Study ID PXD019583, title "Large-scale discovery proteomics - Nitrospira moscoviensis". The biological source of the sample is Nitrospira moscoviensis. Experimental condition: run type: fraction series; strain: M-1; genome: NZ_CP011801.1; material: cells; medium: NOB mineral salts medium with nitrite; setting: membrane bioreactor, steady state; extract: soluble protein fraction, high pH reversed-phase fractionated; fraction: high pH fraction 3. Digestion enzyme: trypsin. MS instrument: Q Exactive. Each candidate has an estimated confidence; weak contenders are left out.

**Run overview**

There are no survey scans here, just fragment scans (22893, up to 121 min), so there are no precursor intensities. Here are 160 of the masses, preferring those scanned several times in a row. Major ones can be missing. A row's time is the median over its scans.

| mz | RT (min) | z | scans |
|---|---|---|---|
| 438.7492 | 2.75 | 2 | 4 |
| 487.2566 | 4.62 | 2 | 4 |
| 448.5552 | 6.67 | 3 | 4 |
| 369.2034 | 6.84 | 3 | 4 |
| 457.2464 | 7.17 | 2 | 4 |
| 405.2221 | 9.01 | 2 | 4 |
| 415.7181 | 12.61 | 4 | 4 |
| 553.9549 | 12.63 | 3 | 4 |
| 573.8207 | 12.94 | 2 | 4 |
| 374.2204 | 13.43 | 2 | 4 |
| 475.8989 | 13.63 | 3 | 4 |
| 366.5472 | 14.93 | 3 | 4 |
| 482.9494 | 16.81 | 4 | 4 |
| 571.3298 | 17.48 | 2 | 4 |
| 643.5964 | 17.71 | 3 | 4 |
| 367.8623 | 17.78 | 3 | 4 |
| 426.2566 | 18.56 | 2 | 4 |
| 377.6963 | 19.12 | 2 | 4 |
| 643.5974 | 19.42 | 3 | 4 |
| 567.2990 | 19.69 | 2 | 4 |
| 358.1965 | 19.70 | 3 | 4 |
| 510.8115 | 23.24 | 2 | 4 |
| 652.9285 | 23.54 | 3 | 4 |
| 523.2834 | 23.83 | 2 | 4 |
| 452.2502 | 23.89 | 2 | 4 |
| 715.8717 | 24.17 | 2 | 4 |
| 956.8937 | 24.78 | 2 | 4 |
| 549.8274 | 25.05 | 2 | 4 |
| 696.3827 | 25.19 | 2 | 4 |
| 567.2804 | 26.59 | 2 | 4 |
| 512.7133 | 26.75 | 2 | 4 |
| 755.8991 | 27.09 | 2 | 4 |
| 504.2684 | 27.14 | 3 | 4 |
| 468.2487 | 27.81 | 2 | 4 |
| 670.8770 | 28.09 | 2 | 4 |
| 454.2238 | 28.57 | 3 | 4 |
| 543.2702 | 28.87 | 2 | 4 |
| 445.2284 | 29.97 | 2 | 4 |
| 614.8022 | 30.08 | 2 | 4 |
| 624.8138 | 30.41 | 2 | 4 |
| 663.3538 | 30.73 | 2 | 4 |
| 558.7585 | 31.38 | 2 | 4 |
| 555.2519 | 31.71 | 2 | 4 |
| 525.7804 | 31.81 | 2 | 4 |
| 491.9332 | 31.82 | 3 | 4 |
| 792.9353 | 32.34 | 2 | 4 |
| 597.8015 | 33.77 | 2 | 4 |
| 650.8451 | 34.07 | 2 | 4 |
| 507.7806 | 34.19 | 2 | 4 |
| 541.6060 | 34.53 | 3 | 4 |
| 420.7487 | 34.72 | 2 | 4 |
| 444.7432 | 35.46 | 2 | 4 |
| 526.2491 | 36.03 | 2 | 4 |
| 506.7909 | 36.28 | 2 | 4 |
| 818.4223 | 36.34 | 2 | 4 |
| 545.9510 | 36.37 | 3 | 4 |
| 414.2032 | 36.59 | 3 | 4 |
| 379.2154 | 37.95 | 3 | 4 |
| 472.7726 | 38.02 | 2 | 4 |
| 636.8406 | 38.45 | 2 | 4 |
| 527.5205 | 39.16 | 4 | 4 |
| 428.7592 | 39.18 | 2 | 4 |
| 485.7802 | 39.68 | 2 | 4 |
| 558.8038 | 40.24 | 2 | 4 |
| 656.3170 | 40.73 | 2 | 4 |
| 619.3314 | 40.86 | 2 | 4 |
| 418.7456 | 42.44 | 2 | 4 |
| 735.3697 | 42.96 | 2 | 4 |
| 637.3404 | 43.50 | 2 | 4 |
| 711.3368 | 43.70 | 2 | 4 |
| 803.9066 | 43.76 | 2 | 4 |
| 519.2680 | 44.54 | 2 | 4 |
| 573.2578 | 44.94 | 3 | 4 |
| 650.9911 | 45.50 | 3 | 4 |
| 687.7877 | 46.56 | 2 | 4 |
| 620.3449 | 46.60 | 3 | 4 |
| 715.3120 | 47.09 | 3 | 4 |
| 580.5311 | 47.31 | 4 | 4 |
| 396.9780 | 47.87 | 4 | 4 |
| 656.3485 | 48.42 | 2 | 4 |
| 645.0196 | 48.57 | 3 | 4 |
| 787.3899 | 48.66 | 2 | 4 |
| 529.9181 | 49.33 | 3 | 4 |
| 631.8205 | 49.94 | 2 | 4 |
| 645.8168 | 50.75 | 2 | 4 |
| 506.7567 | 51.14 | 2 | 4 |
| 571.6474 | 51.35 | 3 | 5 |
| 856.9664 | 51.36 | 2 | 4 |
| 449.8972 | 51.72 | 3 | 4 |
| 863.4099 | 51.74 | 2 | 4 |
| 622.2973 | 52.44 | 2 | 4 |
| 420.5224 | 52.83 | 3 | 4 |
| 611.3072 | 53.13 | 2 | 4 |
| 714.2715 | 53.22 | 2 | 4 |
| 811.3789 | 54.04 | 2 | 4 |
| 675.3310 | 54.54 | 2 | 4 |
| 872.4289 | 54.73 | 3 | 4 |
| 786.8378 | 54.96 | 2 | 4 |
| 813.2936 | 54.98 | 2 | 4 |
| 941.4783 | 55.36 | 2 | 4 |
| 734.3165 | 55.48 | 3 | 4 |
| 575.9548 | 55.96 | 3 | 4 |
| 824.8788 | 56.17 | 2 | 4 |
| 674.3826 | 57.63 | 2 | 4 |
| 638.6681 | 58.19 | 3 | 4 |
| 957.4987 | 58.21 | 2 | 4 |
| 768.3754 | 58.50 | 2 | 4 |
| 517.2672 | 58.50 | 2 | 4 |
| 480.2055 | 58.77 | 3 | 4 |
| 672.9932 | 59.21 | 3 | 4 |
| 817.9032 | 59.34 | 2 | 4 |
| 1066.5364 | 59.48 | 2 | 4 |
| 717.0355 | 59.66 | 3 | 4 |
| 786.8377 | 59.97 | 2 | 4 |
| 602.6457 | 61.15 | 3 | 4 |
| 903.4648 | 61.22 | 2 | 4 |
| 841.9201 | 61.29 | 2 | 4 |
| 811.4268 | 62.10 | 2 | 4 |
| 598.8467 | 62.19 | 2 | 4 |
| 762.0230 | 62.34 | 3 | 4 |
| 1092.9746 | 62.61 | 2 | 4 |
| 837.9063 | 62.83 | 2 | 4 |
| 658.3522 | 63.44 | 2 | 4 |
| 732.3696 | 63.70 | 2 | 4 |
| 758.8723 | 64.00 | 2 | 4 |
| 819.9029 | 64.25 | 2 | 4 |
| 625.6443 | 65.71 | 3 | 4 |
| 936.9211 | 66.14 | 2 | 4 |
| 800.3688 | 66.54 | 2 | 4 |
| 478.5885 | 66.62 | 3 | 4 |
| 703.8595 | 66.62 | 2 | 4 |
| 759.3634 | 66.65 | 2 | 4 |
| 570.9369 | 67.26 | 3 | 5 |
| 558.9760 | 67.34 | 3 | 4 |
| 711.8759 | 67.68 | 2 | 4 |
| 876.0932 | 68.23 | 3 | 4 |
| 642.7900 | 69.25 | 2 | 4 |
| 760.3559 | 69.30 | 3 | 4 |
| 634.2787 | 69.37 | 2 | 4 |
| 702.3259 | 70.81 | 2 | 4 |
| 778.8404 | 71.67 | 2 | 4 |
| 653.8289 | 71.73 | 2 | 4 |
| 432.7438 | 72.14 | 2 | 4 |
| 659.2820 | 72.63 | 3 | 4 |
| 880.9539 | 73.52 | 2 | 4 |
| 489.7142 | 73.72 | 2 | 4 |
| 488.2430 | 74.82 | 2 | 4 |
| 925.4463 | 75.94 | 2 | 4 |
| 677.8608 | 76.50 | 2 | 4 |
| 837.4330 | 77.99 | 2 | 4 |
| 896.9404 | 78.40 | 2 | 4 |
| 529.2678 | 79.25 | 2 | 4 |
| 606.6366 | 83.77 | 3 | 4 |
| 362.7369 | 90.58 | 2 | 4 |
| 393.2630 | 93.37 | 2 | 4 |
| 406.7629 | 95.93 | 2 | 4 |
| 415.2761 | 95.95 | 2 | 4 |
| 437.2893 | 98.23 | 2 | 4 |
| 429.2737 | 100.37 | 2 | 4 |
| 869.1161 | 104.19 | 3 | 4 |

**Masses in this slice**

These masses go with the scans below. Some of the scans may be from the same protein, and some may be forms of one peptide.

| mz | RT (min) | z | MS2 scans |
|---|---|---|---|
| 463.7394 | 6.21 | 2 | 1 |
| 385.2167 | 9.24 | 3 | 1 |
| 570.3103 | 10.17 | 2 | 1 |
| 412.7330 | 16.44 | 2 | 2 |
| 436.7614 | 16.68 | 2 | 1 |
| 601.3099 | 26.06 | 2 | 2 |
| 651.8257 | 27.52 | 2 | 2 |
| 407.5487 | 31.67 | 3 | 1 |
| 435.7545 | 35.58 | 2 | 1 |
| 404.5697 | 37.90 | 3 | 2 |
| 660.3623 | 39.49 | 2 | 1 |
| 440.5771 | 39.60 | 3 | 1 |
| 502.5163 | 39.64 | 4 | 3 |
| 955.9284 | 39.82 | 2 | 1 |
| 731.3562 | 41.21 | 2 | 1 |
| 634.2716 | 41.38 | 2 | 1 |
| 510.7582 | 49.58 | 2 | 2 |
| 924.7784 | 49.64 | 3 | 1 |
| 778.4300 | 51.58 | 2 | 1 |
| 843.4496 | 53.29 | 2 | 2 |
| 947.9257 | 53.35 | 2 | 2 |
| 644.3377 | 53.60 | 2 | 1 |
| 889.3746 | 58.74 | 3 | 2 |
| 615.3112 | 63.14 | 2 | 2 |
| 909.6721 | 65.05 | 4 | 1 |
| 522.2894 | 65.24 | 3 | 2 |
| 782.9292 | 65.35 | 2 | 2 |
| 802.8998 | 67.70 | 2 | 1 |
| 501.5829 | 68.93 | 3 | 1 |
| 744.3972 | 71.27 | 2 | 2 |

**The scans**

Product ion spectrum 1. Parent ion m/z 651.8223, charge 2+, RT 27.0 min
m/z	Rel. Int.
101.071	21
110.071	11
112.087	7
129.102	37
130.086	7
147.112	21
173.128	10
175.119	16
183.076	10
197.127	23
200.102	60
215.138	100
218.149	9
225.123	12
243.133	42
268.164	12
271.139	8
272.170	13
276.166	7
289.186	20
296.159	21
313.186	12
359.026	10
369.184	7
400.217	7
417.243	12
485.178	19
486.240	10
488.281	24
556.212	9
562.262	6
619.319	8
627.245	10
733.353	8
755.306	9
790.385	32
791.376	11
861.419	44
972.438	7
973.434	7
Best hit: ELAQAGNMAQAAK, 0.99
From: NmrA-like family domain-containing protein 1 (NMRAL, A0A0K2GHQ7)
Peaks accounted for: imm. Q at 101.071, y1-H2O at 129.102, y1-NH3 at 130.086, y1 at 147.112, int. AQ at 200.102, a2 at 215.138, y2 at 218.149, b2-H2O at 225.123, b2 at 243.133, int. AQA at 271.139, y3 at 289.186, b3-H2O at 296.159, int. LAQ at 313.186, y4-NH3 at 400.217, y4 at 417.243, y5 at 488.281, y6 at 619.319, y8 at 790.385, y9 at 861.419

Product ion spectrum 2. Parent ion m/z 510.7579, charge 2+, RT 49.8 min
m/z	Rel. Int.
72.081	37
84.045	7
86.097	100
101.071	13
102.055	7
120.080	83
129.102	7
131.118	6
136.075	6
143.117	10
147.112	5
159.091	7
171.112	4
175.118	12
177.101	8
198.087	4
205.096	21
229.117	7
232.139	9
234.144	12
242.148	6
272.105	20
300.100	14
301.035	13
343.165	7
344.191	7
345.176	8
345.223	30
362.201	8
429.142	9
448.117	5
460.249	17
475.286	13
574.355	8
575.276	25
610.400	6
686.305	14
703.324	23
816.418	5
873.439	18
Best hit: FGLQDDLGR, 0.99
From: Pyruvate decarboxylase (cfp, A0A0K2GF34)
Peaks accounted for: imm. Q-NH3 at 84.045, imm. L/I at 86.097, imm. Q at 101.071, imm. F at 120.080, int. GL-CO at 143.117, int. GL at 171.112, y1 at 175.118, a2 at 177.101, b2 at 205.096, int. DL at 229.117, y2 at 232.139, int. LQ at 242.148, y6-H2O++ at 343.165, y3 at 345.223, y4 at 460.249, y5 at 575.276, y6-NH3 at 686.305, y7 at 816.418, y8 at 873.439

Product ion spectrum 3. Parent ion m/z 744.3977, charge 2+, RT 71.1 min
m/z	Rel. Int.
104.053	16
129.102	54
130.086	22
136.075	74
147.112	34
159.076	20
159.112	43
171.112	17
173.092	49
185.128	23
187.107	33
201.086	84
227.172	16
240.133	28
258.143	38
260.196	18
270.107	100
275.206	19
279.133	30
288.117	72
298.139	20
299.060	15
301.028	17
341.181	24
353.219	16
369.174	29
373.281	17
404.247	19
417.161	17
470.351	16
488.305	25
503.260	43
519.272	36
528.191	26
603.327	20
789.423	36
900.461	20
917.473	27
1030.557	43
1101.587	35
Best hit: AESVALQSVDDIIK, 0.99
From: Serine/threonine-protein kinase RsbT (rsbT, A0A0K2GEQ4)
Peaks accounted for: y1-H2O at 129.102, y1-NH3 at 130.086, y1 at 147.112, int. SV-CO at 159.112, int. VA at 171.112, a2 at 173.092, int. AL at 185.128, int. SV at 187.107, b2 at 201.086, int. II at 227.172, int. SVA-H2O at 240.133, int. SVA at 258.143, y2 at 260.196, b3-H2O at 270.107, b3 at 288.117, b4-H2O at 369.174, y3 at 373.281, int. SVDD at 417.161, y4 at 488.305, y5 at 603.327, y7 at 789.423, y8-NH3 at 900.461

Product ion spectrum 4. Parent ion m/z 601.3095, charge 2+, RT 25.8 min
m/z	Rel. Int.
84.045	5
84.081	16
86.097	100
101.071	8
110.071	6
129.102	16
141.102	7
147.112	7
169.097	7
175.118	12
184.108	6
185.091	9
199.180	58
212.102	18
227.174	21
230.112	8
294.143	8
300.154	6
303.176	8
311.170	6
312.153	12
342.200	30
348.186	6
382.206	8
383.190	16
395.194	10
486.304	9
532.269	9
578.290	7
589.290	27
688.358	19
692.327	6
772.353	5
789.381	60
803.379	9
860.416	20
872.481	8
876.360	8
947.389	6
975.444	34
Best hit: LLDAPNTSQSR, 0.99
From: HEAT repeat domain-containing protein (NITMOv2_0196, A0A0K2G6N6)
Peaks accounted for: imm. Q-NH3 at 84.045, imm. L/I at 86.097, imm. Q at 101.071, int. AP-CO at 141.102, int. AP at 169.097, y1 at 175.118, int. PN-CO at 184.108, a2 at 199.180, int. PN at 212.102, b2 at 227.174, int. LDA at 300.154, b3 at 342.200, y7++ at 395.194, y5 at 578.290, y6 at 692.327, y7-NH3 at 772.353, y7 at 789.381, y8 at 860.416, y9 at 975.444

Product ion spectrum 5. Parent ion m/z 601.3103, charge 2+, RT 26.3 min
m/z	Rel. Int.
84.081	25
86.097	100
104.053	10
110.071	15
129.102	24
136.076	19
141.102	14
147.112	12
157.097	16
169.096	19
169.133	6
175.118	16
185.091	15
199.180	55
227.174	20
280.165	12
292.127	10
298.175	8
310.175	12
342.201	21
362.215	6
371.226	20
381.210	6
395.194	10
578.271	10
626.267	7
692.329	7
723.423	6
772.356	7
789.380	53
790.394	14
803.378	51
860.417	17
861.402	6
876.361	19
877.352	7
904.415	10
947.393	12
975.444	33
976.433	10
Same precursor as scan 4 and at about the same time. The peaks in common include that scan's b2, b3, y1, y6, y7, y7++, y8 and y9.
Best hit: LLDAPNTSQSR, 0.99
From: HEAT repeat domain-containing protein (NITMOv2_0196, A0A0K2G6N6)
Peaks accounted for: imm. L/I at 86.097, int. AP-CO at 141.102, int. AP at 169.096, y1 at 175.118, a2 at 199.180, b2 at 227.174, b3 at 342.201, y7++ at 395.194, y6 at 692.329, y7-NH3 at 772.356, y7 at 789.380, y8 at 860.417, y9 at 975.444

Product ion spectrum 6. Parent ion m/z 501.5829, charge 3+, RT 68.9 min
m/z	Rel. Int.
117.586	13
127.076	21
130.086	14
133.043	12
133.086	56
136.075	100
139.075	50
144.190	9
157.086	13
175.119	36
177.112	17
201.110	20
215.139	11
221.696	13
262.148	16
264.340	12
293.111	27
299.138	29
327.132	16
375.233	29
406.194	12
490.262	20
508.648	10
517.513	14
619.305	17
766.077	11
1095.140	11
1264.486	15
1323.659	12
Best hit: YYELLTTEDLSR, 0.99
From: Tyrosine--tRNA ligase (tyrS, A0A0K2GCB0)
Peaks accounted for: imm. Y at 136.075, y1 at 175.119, int. LT at 215.139, y2 at 262.148, int. YE at 293.111, a2 at 299.138, b2 at 327.132, y3 at 375.233, int. YEL at 406.194, y4 at 490.262, y5 at 619.305

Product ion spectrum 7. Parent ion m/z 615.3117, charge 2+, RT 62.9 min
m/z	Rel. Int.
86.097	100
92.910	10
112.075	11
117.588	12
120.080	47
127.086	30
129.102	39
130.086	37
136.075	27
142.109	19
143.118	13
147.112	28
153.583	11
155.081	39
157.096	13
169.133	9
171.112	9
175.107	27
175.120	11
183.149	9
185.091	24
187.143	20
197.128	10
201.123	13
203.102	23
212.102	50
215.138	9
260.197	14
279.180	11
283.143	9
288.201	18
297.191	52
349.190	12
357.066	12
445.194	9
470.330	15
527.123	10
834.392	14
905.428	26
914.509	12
Best hit: GPGIADIEQAMK, 0.99
From: Serine/threonine-protein kinase RsbT (rsbT, A0A0K2GEQ4)
Peaks accounted for: imm. L/I at 86.097, a2 at 127.086, y1-H2O at 129.102, y1-NH3 at 130.086, y1 at 147.112, b2 at 155.081, b3 at 212.102, y3 at 349.190, y7 at 834.392, y8 at 905.428

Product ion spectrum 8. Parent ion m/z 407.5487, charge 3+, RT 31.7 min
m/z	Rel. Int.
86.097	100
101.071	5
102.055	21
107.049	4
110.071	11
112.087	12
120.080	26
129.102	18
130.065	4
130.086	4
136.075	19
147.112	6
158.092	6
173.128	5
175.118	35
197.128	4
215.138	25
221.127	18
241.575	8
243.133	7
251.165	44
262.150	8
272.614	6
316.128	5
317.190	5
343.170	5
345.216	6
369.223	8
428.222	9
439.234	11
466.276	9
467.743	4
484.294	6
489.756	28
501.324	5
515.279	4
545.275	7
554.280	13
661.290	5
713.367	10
Best hit: LETFNDGLRR, 0.99
From: Serine/threonine-protein kinase RsbT (rsbT, A0A0K2GEQ4)
Peaks accounted for: imm. L/I at 86.097, imm. E at 102.055, imm. R-NH3 at 112.087, imm. F at 120.080, y1-NH3 at 158.092, y1 at 175.118, a2 at 215.138, b2 at 243.133, y4++ at 251.165, y7++ at 439.234, y4-NH3 at 484.294, y8++ at 489.756, y4 at 501.324, y9-H2O++ at 545.275, y9++ at 554.280, y6-NH3 at 713.367

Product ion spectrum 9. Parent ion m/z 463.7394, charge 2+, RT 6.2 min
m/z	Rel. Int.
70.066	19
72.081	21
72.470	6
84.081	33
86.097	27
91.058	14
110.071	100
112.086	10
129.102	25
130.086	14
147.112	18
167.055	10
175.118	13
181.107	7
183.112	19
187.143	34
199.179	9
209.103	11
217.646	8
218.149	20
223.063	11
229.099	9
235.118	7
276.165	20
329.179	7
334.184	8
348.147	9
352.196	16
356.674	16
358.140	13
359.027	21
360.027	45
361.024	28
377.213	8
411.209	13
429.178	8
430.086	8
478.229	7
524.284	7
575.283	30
Best hit: TLHPMEAK, 0.99
From: Tyrosine--tRNA ligase (tyrS, A0A0K2GCB0)
Peaks accounted for: imm. P at 70.066, imm. K-NH3 at 84.081, imm. L/I at 86.097, imm. H at 110.071, y1-H2O at 129.102, y1-NH3 at 130.086, y1 at 147.112, a2 at 187.143, y2 at 218.149, int. PM at 229.099, int. HP at 235.118, y3-H2O at 329.179, b3-H2O at 334.184, b3 at 352.196, y6++ at 356.674, int. PME at 358.140, int. PMEA at 429.178, y4 at 478.229, y5 at 575.283

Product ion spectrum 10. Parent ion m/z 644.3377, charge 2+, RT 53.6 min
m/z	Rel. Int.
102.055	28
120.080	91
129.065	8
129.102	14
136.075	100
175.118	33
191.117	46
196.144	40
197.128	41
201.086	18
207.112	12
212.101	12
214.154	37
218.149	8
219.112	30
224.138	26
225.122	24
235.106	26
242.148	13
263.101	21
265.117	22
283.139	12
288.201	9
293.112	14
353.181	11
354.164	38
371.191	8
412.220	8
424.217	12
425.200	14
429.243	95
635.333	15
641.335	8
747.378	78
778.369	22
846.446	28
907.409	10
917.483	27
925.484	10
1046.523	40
Best hit: QLEAVGC(+57.02)ELIR, 0.99
From: 4-hydroxy-3-methylbut-2-en-1-yl diphosphate synthase (flavodoxin) (ispG, A0A0K2G879)
Peaks accounted for: imm. E at 102.055, y1 at 175.118, a2 at 214.154, b2-H2O at 224.138, b2-NH3 at 225.122, b2 at 242.148, y2 at 288.201, b3-H2O at 353.181, b3-NH3 at 354.164, b3 at 371.191, b4-H2O at 424.217, b4-NH3 at 425.200, p-H2O++ at 635.333, y6 at 747.378, y7 at 846.446, y8 at 917.483, y9 at 1046.523

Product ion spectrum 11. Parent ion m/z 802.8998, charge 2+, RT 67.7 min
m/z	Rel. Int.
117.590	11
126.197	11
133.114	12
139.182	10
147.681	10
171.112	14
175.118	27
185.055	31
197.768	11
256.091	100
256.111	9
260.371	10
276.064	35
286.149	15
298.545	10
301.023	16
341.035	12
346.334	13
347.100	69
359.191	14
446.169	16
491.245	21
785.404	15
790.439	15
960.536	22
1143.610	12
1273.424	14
Best hit: DC(+57.02)AVAQGLSLVDQTK, 0.90
From: Serine/threonine-protein kinase RsbT (rsbT, A0A0K2GEQ4)
Peaks accounted for: b2 at 276.064, b3 at 347.100, y3-NH3 at 359.191, b4 at 446.169, y4 at 491.245, y9 at 960.536

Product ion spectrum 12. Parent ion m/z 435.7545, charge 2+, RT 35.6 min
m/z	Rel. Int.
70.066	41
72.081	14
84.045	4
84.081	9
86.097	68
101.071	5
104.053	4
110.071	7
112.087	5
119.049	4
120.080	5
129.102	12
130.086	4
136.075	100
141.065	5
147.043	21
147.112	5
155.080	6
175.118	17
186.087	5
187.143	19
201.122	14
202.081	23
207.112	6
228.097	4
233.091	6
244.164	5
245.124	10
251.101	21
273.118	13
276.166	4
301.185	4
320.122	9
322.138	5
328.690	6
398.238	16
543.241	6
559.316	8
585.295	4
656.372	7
Best hit: TIPGLVDR, 0.90
From: (Glutamate-ammonia-ligase) adenylyltransferase, subunit B (glnEb, A0A0K2G9U0)
Peaks accounted for: imm. P at 70.066, imm. V at 72.081, imm. L/I at 86.097, imm. R-NH3 at 112.087, y1 at 175.118, a2 at 187.143, y2-NH3 at 273.118, y6++ at 328.690, y5 at 559.316, y6 at 656.372

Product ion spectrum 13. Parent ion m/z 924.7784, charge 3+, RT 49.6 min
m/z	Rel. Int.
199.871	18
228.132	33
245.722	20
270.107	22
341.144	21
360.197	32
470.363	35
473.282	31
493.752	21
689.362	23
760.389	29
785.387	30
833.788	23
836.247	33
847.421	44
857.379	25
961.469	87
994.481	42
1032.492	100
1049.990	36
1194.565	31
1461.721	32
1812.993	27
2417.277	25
Best hit: AVADTAQQPDGEKGC(+57.02)LVANSASELGQR, 0.90
From: DNA-binding transcriptional regulator, tetR-type (NITMOv2_4232, A0A0K2GI50)
Peaks accounted for: int. PDG at 270.107, int. QPD at 341.144, y3 at 360.197, y4 at 473.282, y6 at 689.362, y7 at 760.389, b8 at 785.387, y8 at 847.421, y9 at 961.469, y19++ at 994.481, y10 at 1032.492, y20-NH3++ at 1049.990, y14 at 1461.721

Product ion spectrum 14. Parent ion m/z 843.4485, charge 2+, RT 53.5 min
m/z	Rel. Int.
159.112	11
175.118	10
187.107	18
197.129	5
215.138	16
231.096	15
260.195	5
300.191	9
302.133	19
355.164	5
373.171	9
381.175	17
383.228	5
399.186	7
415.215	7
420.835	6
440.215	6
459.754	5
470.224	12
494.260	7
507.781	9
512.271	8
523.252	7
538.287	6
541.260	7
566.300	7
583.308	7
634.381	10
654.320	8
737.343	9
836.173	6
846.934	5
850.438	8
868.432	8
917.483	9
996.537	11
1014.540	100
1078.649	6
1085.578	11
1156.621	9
Best hit: SVITEAAPPADSSVTLK, 0.99
From: Pyruvate decarboxylase (cfp, A0A0K2GF34)
Peaks accounted for: a2 at 159.112, b2 at 187.107, int. IT-H2O at 197.129, int. IT at 215.138, int. TE at 231.096, y2 at 260.195, b3 at 300.191, int. TEA at 302.133, int. TEAA at 373.171, int. PPAD at 381.175, b4-H2O at 383.228, int. ITEA at 415.215, y10++ at 507.781, b5-H2O at 512.271, b6-H2O at 583.308, y6 at 634.381, y9 at 917.483, y10-H2O at 996.537, y10 at 1014.540, y11 at 1085.578, y12 at 1156.621

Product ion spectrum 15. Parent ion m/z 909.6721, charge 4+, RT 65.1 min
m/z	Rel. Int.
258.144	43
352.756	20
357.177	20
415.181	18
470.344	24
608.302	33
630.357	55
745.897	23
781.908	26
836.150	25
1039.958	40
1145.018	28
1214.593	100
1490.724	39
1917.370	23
Best hit: EKEAEGTAGSSPNHPVDGWEPLMPETEQPSTLGR as its M+2 isotope, 0.60
From: 4-hydroxy-3-methylbut-2-en-1-yl diphosphate synthase (flavodoxin) (ispG, A0A0K2G879), if the peptide is right
Peaks accounted for: b2 at 258.144, y6 at 630.357, b20++ at 1039.958, b22++ at 1145.018, y11 at 1214.593

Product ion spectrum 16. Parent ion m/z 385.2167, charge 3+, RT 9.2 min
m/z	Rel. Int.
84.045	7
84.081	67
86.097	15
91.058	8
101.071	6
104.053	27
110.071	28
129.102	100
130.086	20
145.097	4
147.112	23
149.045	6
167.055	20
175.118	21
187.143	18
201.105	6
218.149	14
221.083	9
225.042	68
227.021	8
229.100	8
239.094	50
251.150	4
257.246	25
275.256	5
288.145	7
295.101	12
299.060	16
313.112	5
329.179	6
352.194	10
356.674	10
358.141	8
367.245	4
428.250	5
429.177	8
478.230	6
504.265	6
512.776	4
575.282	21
Against scan 9, the neutral mass is about 227.16 Da heavier. The peaks in common include scan 9's y1, y2, y4, y5 and y6++.
Best hit: VKTLHPMEAK, 0.99
From: Tyrosine--tRNA ligase (tyrS, A0A0K2GCB0)
Peaks accounted for: imm. E-H2O at 84.045, imm. K-NH3 at 84.081, imm. L/I at 86.097, imm. M at 104.053, imm. H at 110.071, y1-H2O at 129.102, y1-NH3 at 130.086, y1 at 147.112, y2 at 218.149, y5++ at 288.145, y3-H2O at 329.179, y9+++ at 352.194, y6++ at 356.674, int. PME at 358.141, int. PMEA at 429.177, y4 at 478.230, b9++ at 504.265, y5 at 575.282

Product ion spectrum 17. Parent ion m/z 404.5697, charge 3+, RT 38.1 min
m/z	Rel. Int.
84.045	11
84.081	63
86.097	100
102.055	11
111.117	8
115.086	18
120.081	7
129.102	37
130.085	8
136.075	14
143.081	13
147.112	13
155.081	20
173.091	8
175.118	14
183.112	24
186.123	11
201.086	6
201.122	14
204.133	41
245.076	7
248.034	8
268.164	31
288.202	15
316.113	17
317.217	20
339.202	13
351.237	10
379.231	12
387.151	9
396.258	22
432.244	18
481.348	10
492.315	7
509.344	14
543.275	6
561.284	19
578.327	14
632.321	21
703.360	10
Best hit: KLPGIAAEDIGK, 0.99
From: NmrA-like family domain-containing protein 1 (NMRAL, A0A0K2GHQ7)
Peaks accounted for: imm. E-H2O at 84.045, imm. K-NH3 at 84.081, imm. L/I at 86.097, imm. E at 102.055, int. AA-CO at 115.086, y1-H2O at 129.102, y1-NH3 at 130.085, int. AA at 143.081, y1 at 147.112, int. PG at 155.081, int. AE-CO at 173.091, y2-H2O at 186.123, int. AE at 201.086, y2 at 204.133, int. ED at 245.076, int. LPG at 268.164, int. AED at 316.113, y3 at 317.217, int. PGIA at 339.202, b4-NH3 at 379.231, int. AAED at 387.151, b4 at 396.258, y4 at 432.244, a5 at 481.348, b5-NH3 at 492.315, b5 at 509.344, y5-H2O at 543.275, y5 at 561.284, y6 at 632.321, y7 at 703.360

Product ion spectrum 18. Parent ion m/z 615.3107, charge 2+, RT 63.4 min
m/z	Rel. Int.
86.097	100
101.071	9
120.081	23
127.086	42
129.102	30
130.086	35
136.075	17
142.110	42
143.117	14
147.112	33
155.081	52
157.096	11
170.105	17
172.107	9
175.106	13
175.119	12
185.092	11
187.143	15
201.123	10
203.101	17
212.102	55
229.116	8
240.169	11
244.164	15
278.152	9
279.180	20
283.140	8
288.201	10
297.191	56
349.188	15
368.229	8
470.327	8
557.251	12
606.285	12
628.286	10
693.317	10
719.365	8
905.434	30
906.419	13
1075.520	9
The same precursor as scan 7 and at about the same time. Recurring here: that scan's b2, b3, y1, y3 and y8.
Best hit: GPGIADIEQAMK, 0.99
From: Serine/threonine-protein kinase RsbT (rsbT, A0A0K2GEQ4)
Peaks accounted for: imm. L/I at 86.097, imm. Q at 101.071, a2 at 127.086, y1-H2O at 129.102, y1-NH3 at 130.086, y1 at 147.112, b2 at 155.081, int. DI-CO at 201.123, b3 at 212.102, int. DI at 229.116, y2 at 278.152, y3 at 349.188, y5 at 606.285, y6 at 719.365, y8 at 905.434

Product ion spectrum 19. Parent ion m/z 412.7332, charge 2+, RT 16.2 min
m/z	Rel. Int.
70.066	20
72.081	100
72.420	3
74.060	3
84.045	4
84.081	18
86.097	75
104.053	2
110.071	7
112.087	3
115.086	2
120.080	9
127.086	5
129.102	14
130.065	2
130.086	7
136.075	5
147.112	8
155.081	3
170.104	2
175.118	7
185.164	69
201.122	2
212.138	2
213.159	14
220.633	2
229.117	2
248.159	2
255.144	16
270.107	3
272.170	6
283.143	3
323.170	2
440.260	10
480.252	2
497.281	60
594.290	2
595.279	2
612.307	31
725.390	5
Best hit: VLDGPAPR, 0.90
Peaks accounted for: imm. P at 70.066, imm. V at 72.081, imm. L/I at 86.097, imm. R-NH3 at 112.087, int. GP-CO at 127.086, int. GP at 155.081, y1 at 175.118, a2 at 185.164, int. LD-CO at 201.122, b2 at 213.159, y4++ at 220.633, int. LD at 229.117, y2-NH3 at 255.144, int. DGP at 270.107, y2 at 272.170, int. GPAP at 323.170, y4 at 440.260, y5-NH3 at 480.252, y5 at 497.281, y6-NH3 at 595.279, y6 at 612.307, y7 at 725.390

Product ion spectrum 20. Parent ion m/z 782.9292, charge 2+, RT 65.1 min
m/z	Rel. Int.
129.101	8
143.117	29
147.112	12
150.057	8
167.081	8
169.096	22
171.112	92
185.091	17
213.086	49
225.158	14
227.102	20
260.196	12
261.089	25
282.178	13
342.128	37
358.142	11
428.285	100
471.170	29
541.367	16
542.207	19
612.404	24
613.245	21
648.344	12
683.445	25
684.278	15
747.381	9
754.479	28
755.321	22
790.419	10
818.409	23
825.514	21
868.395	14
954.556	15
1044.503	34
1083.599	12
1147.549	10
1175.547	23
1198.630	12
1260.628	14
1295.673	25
Best hit: VAVPDEEAAAALPAIK, 0.99
From: 4-hydroxy-3-methylbut-2-en-1-yl diphosphate synthase (flavodoxin) (ispG, A0A0K2G879)
Peaks accounted for: y1-H2O at 129.101, a2 at 143.117, y1 at 147.112, int. PA at 169.096, b2 at 171.112, int. PD-CO at 185.091, int. PD at 213.086, y2 at 260.196, int. ALP at 282.178, int. PDE at 342.128, y4 at 428.285, int. PDEE at 471.170, y5 at 541.367, int. PDEEA at 542.207, y6 at 612.404, int. PDEEAA at 613.245, y13++ at 648.344, y7 at 683.445, y8 at 754.479, y9 at 825.514, y10 at 954.556, y11 at 1083.599, y12 at 1198.630, y13 at 1295.673

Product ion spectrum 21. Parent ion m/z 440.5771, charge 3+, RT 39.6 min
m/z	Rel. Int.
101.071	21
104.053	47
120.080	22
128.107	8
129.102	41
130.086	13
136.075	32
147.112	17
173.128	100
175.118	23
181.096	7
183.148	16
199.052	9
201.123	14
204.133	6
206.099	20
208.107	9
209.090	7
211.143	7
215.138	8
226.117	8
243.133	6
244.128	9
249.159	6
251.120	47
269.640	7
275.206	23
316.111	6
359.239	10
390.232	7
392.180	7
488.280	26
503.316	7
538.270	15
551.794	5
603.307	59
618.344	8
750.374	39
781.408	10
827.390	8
Best hit: SIQPLYDIDKK, 0.99
From: HEAT repeat domain-containing protein (NITMOv2_0196, A0A0K2G6N6)
Peaks accounted for: imm. Q at 101.071, y1-H2O at 129.102, y1-NH3 at 130.086, imm. Y at 136.075, y1 at 147.112, a2 at 173.128, b2 at 201.123, y2 at 275.206, y3 at 390.232, int. LYD at 392.180, y4 at 503.316, y9-NH3++ at 551.794, y5 at 618.344, y6 at 781.408

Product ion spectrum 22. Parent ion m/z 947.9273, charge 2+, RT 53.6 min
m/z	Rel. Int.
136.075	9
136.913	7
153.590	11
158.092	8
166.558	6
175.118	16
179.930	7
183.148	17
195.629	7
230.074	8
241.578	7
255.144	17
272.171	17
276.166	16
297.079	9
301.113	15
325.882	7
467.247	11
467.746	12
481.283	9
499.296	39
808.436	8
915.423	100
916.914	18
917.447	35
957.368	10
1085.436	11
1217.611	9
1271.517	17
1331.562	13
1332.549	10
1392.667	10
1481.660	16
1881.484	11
Best hit: IGGDAPISVQSMC(+57.02)STDTR, 0.90
From: 4-hydroxy-3-methylbut-2-en-1-yl diphosphate synthase (flavodoxin) (ispG, A0A0K2G879)
Peaks accounted for: y1-NH3 at 158.092, y1 at 175.118, y2 at 276.166, y8 at 957.368, y9 at 1085.436, y11 at 1271.517, y13 at 1481.660

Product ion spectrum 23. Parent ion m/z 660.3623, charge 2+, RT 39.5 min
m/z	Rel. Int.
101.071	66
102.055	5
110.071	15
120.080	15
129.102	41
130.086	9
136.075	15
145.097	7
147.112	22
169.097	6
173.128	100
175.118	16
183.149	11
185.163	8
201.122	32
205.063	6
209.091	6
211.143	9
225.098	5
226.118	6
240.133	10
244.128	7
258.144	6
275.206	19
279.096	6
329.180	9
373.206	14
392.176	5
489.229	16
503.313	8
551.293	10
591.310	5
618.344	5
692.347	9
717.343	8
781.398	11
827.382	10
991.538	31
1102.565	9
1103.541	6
Same neutral mass as scan 21, at another charge and at about the same time. Recurring here: that scan's b2, y1, y2, y4, y5 and y6.
Best hit: SIQPLYDIDKK, 0.99
From: HEAT repeat domain-containing protein (NITMOv2_0196, A0A0K2G6N6)
Peaks accounted for: imm. Q at 101.071, y1-H2O at 129.102, y1-NH3 at 130.086, imm. Y at 136.075, y1 at 147.112, a2 at 173.128, int. PL-CO at 183.149, b2 at 201.122, int. PL at 211.143, int. QP at 226.118, int. DK at 244.128, y2 at 275.206, int. YD at 279.096, b3 at 329.180, y3-NH3 at 373.206, int. LYD at 392.176, int. PLYD at 489.229, y4 at 503.313, y9-H2O++ at 551.293, y5 at 618.344, int. PLYDID at 717.343, y6 at 781.398, y8 at 991.538, y9-NH3 at 1102.565

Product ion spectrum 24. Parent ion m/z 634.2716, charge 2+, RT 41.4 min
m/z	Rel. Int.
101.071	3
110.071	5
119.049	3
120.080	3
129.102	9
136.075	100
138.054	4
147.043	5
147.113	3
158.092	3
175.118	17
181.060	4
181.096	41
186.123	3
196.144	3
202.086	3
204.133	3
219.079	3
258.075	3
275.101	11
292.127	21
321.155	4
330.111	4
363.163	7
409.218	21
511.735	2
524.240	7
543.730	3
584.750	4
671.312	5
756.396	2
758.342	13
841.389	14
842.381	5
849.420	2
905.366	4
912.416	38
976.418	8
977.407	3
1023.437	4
Best hit: YQAM(+15.99)SFDAYR, 0.99
From: NmrA-like family domain-containing protein 1 (NMRAL, A0A0K2GHQ7)
Peaks accounted for: imm. Q at 101.071, imm. F at 120.080, imm. Y at 136.075, y1-NH3 at 158.092, y1 at 175.118, int. AM(+15.99) at 219.079, b2-NH3 at 275.101, b2 at 292.127, y2-NH3 at 321.155, b3 at 363.163, y3 at 409.218, y4 at 524.240, y9-H2O++ at 543.730, y5 at 671.312, y6 at 758.342, y7 at 905.366, y8-CH4SO at 912.416, y8 at 976.418

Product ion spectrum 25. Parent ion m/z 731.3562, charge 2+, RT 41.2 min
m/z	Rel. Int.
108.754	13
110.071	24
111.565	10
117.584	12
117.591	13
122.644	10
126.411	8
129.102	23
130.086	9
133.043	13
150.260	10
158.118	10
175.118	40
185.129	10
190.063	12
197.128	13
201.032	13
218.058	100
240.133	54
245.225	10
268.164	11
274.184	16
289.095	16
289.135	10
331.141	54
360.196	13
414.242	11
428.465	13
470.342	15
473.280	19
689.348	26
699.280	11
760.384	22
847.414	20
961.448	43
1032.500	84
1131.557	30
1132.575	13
Relative to scan 13, this peptide measures about 1310.62 Da lighter. Shared peaks include that scan's y3, y4, y6, y7, y8, y9 and y10.
Best hit: GC(+57.02)LVANSASELGQR, 0.99
From: DNA-binding transcriptional regulator, tetR-type (NITMOv2_4232, A0A0K2GI50)
Peaks accounted for: imm. C(cam) at 133.043, y1 at 175.118, a2 at 190.063, b2 at 218.058, b3 at 331.141, y3 at 360.196, y4 at 473.280, y6 at 689.348, y7 at 760.384, y8 at 847.414, y9 at 961.448, y10 at 1032.500, y11 at 1131.557

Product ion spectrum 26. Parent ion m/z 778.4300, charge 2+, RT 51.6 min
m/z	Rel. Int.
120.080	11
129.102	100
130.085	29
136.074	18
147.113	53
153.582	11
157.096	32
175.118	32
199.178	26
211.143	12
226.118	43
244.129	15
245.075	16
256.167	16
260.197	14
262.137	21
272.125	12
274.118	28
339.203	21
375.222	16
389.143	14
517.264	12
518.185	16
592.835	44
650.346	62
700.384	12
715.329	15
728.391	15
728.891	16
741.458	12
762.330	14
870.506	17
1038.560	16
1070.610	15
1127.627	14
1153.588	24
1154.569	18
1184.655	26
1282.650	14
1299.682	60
Best hit: VGVN(+0.98)GGSLERPLLDK as its M+1 isotope, 0.90
From: 4-hydroxy-3-methylbut-2-en-1-yl diphosphate synthase (flavodoxin) (ispG, A0A0K2G879)
Peaks accounted for: a2 at 129.102, y1-NH3 at 130.085, y1 at 147.113, b2 at 157.096, int. PL at 211.143, y2-H2O at 244.129, b3 at 256.167, y2 at 262.137, int. GVN(+0.98) at 272.125, y3 at 375.222, y11++ at 592.835, y12++ at 650.346, y14++ at 728.391, y14++ iso1 at 728.891, y6 at 741.458, y7 at 870.506, y9 at 1070.610, y10 at 1127.627, y11 at 1184.655, y12-NH3 at 1282.650, y12 at 1299.682

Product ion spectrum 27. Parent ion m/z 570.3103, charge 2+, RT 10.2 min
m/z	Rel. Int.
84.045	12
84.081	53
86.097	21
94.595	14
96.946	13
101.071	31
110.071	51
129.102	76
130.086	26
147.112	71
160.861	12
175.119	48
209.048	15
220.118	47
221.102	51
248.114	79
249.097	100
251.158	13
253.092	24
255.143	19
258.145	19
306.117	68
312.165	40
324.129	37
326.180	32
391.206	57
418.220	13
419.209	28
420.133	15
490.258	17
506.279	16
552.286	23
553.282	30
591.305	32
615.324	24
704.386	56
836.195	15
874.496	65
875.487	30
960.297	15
Best hit: QHGILTAGSQK, 0.99
From: DNA-3-methyladenine glycosylase I (NITMOv2_4110, A0A0K2GIQ7)
Peaks accounted for: imm. Q-NH3 at 84.045, imm. K-NH3 at 84.081, imm. L/I at 86.097, a1 at 101.071, imm. H at 110.071, y1-H2O at 129.102, y1-NH3 at 130.086, y1 at 147.112, b2-H2O at 248.114, b2-NH3 at 249.097, y2-NH3 at 258.145, b3-NH3 at 306.117, b4-H2O at 418.220, y5 at 490.258, y10++ at 506.279, y6 at 591.305, y7 at 704.386, y9 at 874.496

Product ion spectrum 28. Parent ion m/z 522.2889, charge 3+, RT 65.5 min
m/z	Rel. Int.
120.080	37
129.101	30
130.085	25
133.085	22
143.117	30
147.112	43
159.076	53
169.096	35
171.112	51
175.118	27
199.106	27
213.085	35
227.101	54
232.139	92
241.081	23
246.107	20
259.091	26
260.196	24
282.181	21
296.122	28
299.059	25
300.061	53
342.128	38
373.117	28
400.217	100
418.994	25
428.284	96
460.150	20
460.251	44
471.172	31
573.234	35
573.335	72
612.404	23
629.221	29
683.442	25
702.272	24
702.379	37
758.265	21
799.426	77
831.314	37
Same neutral mass as scan 20, at another charge and at about the same time. Shared peaks include scan 20's b2, y1, y2, y4, y6 and y7.
Best hit: VAVPDEEAAAALPAIK, 0.90
From: 4-hydroxy-3-methylbut-2-en-1-yl diphosphate synthase (flavodoxin) (ispG, A0A0K2G879)
Peaks accounted for: y1-H2O at 129.101, y1-NH3 at 130.085, a2 at 143.117, y1 at 147.112, b2 at 171.112, y2 at 260.196, int. ALP at 282.181, int. PDE at 342.128, y4 at 428.284, int. PDEE at 471.172, y6 at 612.404, y7 at 683.442

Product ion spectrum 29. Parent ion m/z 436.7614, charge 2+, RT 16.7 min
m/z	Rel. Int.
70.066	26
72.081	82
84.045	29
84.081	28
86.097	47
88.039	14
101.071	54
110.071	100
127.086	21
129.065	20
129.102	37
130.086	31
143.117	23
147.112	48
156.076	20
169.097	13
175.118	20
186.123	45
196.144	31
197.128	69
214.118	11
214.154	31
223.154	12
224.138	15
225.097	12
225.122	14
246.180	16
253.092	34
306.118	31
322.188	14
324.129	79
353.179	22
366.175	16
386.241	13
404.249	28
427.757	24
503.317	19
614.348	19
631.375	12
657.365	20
Best hit: QIQVGTVK, 0.99
From: 4-hydroxy-3-methylbut-2-en-1-yl diphosphate synthase (flavodoxin) (ispG, A0A0K2G879)
Peaks accounted for: imm. V at 72.081, imm. Q-NH3 at 84.045, imm. K-NH3 at 84.081, imm. L/I at 86.097, a1 at 101.071, y1-H2O at 129.102, y1-NH3 at 130.086, y1 at 147.112, a2 at 214.154, b2-H2O at 224.138, b2-NH3 at 225.122, y2 at 246.180, b3-NH3 at 353.179, y4-H2O at 386.241, y4 at 404.249, p-H2O++ at 427.757, y5 at 503.317, y6-NH3 at 614.348, y6 at 631.375

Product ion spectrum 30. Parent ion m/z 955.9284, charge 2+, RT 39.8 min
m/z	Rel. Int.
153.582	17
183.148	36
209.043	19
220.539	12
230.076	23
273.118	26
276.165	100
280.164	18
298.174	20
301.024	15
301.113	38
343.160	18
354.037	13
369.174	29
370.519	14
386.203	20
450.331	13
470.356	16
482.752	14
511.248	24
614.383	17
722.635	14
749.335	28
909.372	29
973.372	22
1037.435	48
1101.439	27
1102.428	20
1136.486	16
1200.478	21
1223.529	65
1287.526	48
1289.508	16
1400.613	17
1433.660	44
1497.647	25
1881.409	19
Compared with scan 22, this peptide measures about 16.00 Da heavier. The peaks in common include scan 22's y2. Moved by the same mass: that scan's y8 to 973.372, y9 to 1101.439, y11 to 1287.526, y13 to 1497.647.
Best hit: IGGDAPISVQSM(+15.99)C(+57.02)STDTR, 0.90
From: 4-hydroxy-3-methylbut-2-en-1-yl diphosphate synthase (flavodoxin) (ispG, A0A0K2G879)
Peaks accounted for: int. GGD at 230.076, y2 at 276.165, int. PIS-H2O at 280.164, int. PIS at 298.174, int. GGDA at 301.113, b4 at 343.160, b6 at 511.248, y13++ at 749.335, y8-CH4SO at 909.372, y8 at 973.372, y9 at 1101.439, y10 at 1200.478, y11-CH4SO at 1223.529, y11 at 1287.526, y12 at 1400.613, y13-CH4SO at 1433.660, y13 at 1497.647

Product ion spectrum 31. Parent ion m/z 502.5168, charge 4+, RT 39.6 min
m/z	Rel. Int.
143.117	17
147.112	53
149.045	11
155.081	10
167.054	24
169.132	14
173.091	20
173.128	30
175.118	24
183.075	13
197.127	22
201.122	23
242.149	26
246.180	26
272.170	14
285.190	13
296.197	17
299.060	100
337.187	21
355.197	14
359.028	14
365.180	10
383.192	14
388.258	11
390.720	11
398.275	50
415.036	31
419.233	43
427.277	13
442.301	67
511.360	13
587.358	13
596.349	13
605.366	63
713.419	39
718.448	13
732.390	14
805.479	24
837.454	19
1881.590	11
Best hit: not identified

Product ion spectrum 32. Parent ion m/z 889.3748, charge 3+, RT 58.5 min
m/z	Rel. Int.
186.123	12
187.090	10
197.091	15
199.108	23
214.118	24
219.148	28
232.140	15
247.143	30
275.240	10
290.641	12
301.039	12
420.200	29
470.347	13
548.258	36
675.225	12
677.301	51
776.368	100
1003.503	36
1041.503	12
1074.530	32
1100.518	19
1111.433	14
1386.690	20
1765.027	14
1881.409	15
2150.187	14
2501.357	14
Best hit: none found

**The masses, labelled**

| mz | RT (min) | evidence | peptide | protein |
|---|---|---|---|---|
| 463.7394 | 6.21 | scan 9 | TLHPMEAK | tyrS |
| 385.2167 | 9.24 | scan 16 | VKTLHPMEAK | tyrS |
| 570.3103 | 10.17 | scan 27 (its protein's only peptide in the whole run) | QHGILTAGSQK | DNA-3-methyladenine glycosylase I (A0A0K2GIQ7) (rests on one peptide) |
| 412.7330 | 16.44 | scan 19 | VLDGPAPR | - |
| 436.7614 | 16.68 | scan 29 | QIQVGTVK | ispG |
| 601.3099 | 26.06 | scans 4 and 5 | LLDAPNTSQSR | HEAT repeat domain-containing protein (A0A0K2G6N6) |
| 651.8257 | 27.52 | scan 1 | ELAQAGNMAQAAK | NMRAL |
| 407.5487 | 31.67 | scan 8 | LETFNDGLRR | rsbT |
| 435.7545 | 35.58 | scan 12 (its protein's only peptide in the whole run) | TIPGLVDR | glnEb (rests on one peptide) |
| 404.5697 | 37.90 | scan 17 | KLPGIAAEDIGK | NMRAL |
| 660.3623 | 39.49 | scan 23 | SIQPLYDIDKK | HEAT repeat domain-containing protein (A0A0K2G6N6) |
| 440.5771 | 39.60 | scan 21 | SIQPLYDIDKK | HEAT repeat domain-containing protein (A0A0K2G6N6) |
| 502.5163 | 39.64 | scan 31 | unassigned | - |
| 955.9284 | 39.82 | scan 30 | IGGDAPISVQSM(+15.99)C(+57.02)STDTR | ispG |
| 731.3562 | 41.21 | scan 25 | GC(+57.02)LVANSASELGQR | DNA-binding transcriptional regulator, tetR-type (A0A0K2GI50) |
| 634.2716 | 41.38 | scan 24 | YQAM(+15.99)SFDAYR | NMRAL |
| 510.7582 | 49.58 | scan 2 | FGLQDDLGR | cfp |
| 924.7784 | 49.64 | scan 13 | AVADTAQQPDGEKGC(+57.02)LVANSASELGQR | DNA-binding transcriptional regulator, tetR-type (A0A0K2GI50) |
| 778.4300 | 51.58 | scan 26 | VGVN(+0.98)GGSLERPLLDK as its M+1 isotope | ispG |
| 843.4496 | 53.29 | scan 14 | SVITEAAPPADSSVTLK | cfp |
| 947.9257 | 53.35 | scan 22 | IGGDAPISVQSMC(+57.02)STDTR | ispG |
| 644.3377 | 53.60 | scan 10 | QLEAVGC(+57.02)ELIR | ispG |
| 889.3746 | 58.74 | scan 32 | unassigned | - |
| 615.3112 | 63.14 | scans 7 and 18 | GPGIADIEQAMK | rsbT |
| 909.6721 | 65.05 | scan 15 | EKEAEGTAGSSPNHPVDGWEPLMPETEQPSTLGR as its M+2 isotope (uncertain) | ispG, if the peptide is right |
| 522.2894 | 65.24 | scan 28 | VAVPDEEAAAALPAIK | ispG |
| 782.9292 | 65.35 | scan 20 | VAVPDEEAAAALPAIK | ispG |
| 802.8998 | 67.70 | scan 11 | DC(+57.02)AVAQGLSLVDQTK | rsbT |
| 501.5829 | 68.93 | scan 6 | YYELLTTEDLSR | tyrS |
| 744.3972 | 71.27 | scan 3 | AESVALQSVDDIIK | rsbT |

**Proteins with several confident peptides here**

- Scans 1, 17 and 24: 3 peptides of NmrA-like family domain-containing protein 1 (NMRAL, A0A0K2GHQ7). These scans cover residues 92-104, 196-207 and 250-259 of its 316 residues.
- Scans 2 and 14: 2 peptides of Pyruvate decarboxylase (cfp, A0A0K2GF34). These scans cover residues 221-229 and 347-363 of its 551 residues.
- Scans 3, 7, 8, 11 and 18: 4 peptides of Serine/threonine-protein kinase RsbT (rsbT, A0A0K2GEQ4). These scans cover residues 6-19, 26-40, 63-72 and 82-93 of its 134 residues.
- Scans 4, 5, 21 and 23: 2 peptides of HEAT repeat domain-containing protein (NITMOv2_0196, A0A0K2G6N6). These scans cover residues 193-203 and 316-326 of its 359 residues.
- Scans 6, 9 and 16: 3 peptides of Tyrosine--tRNA ligase (tyrS, A0A0K2GCB0). These scans cover residues 263-284 of its 403 residues.
- Scans 10, 20, 22, 26, 28, 29 and 30: 5 peptides of 4-hydroxy-3-methylbut-2-en-1-yl diphosphate synthase (flavodoxin) (ispG, A0A0K2G879). These scans cover residues 10-35, 46-72 and 129-143 of its 394 residues. Scan 15 may belong here too.
- Scans 13 and 25: 2 peptides of DNA-binding transcriptional regulator, tetR-type (NITMOv2_4232, A0A0K2GI50). These scans cover residues 92-118 of its 195 residues.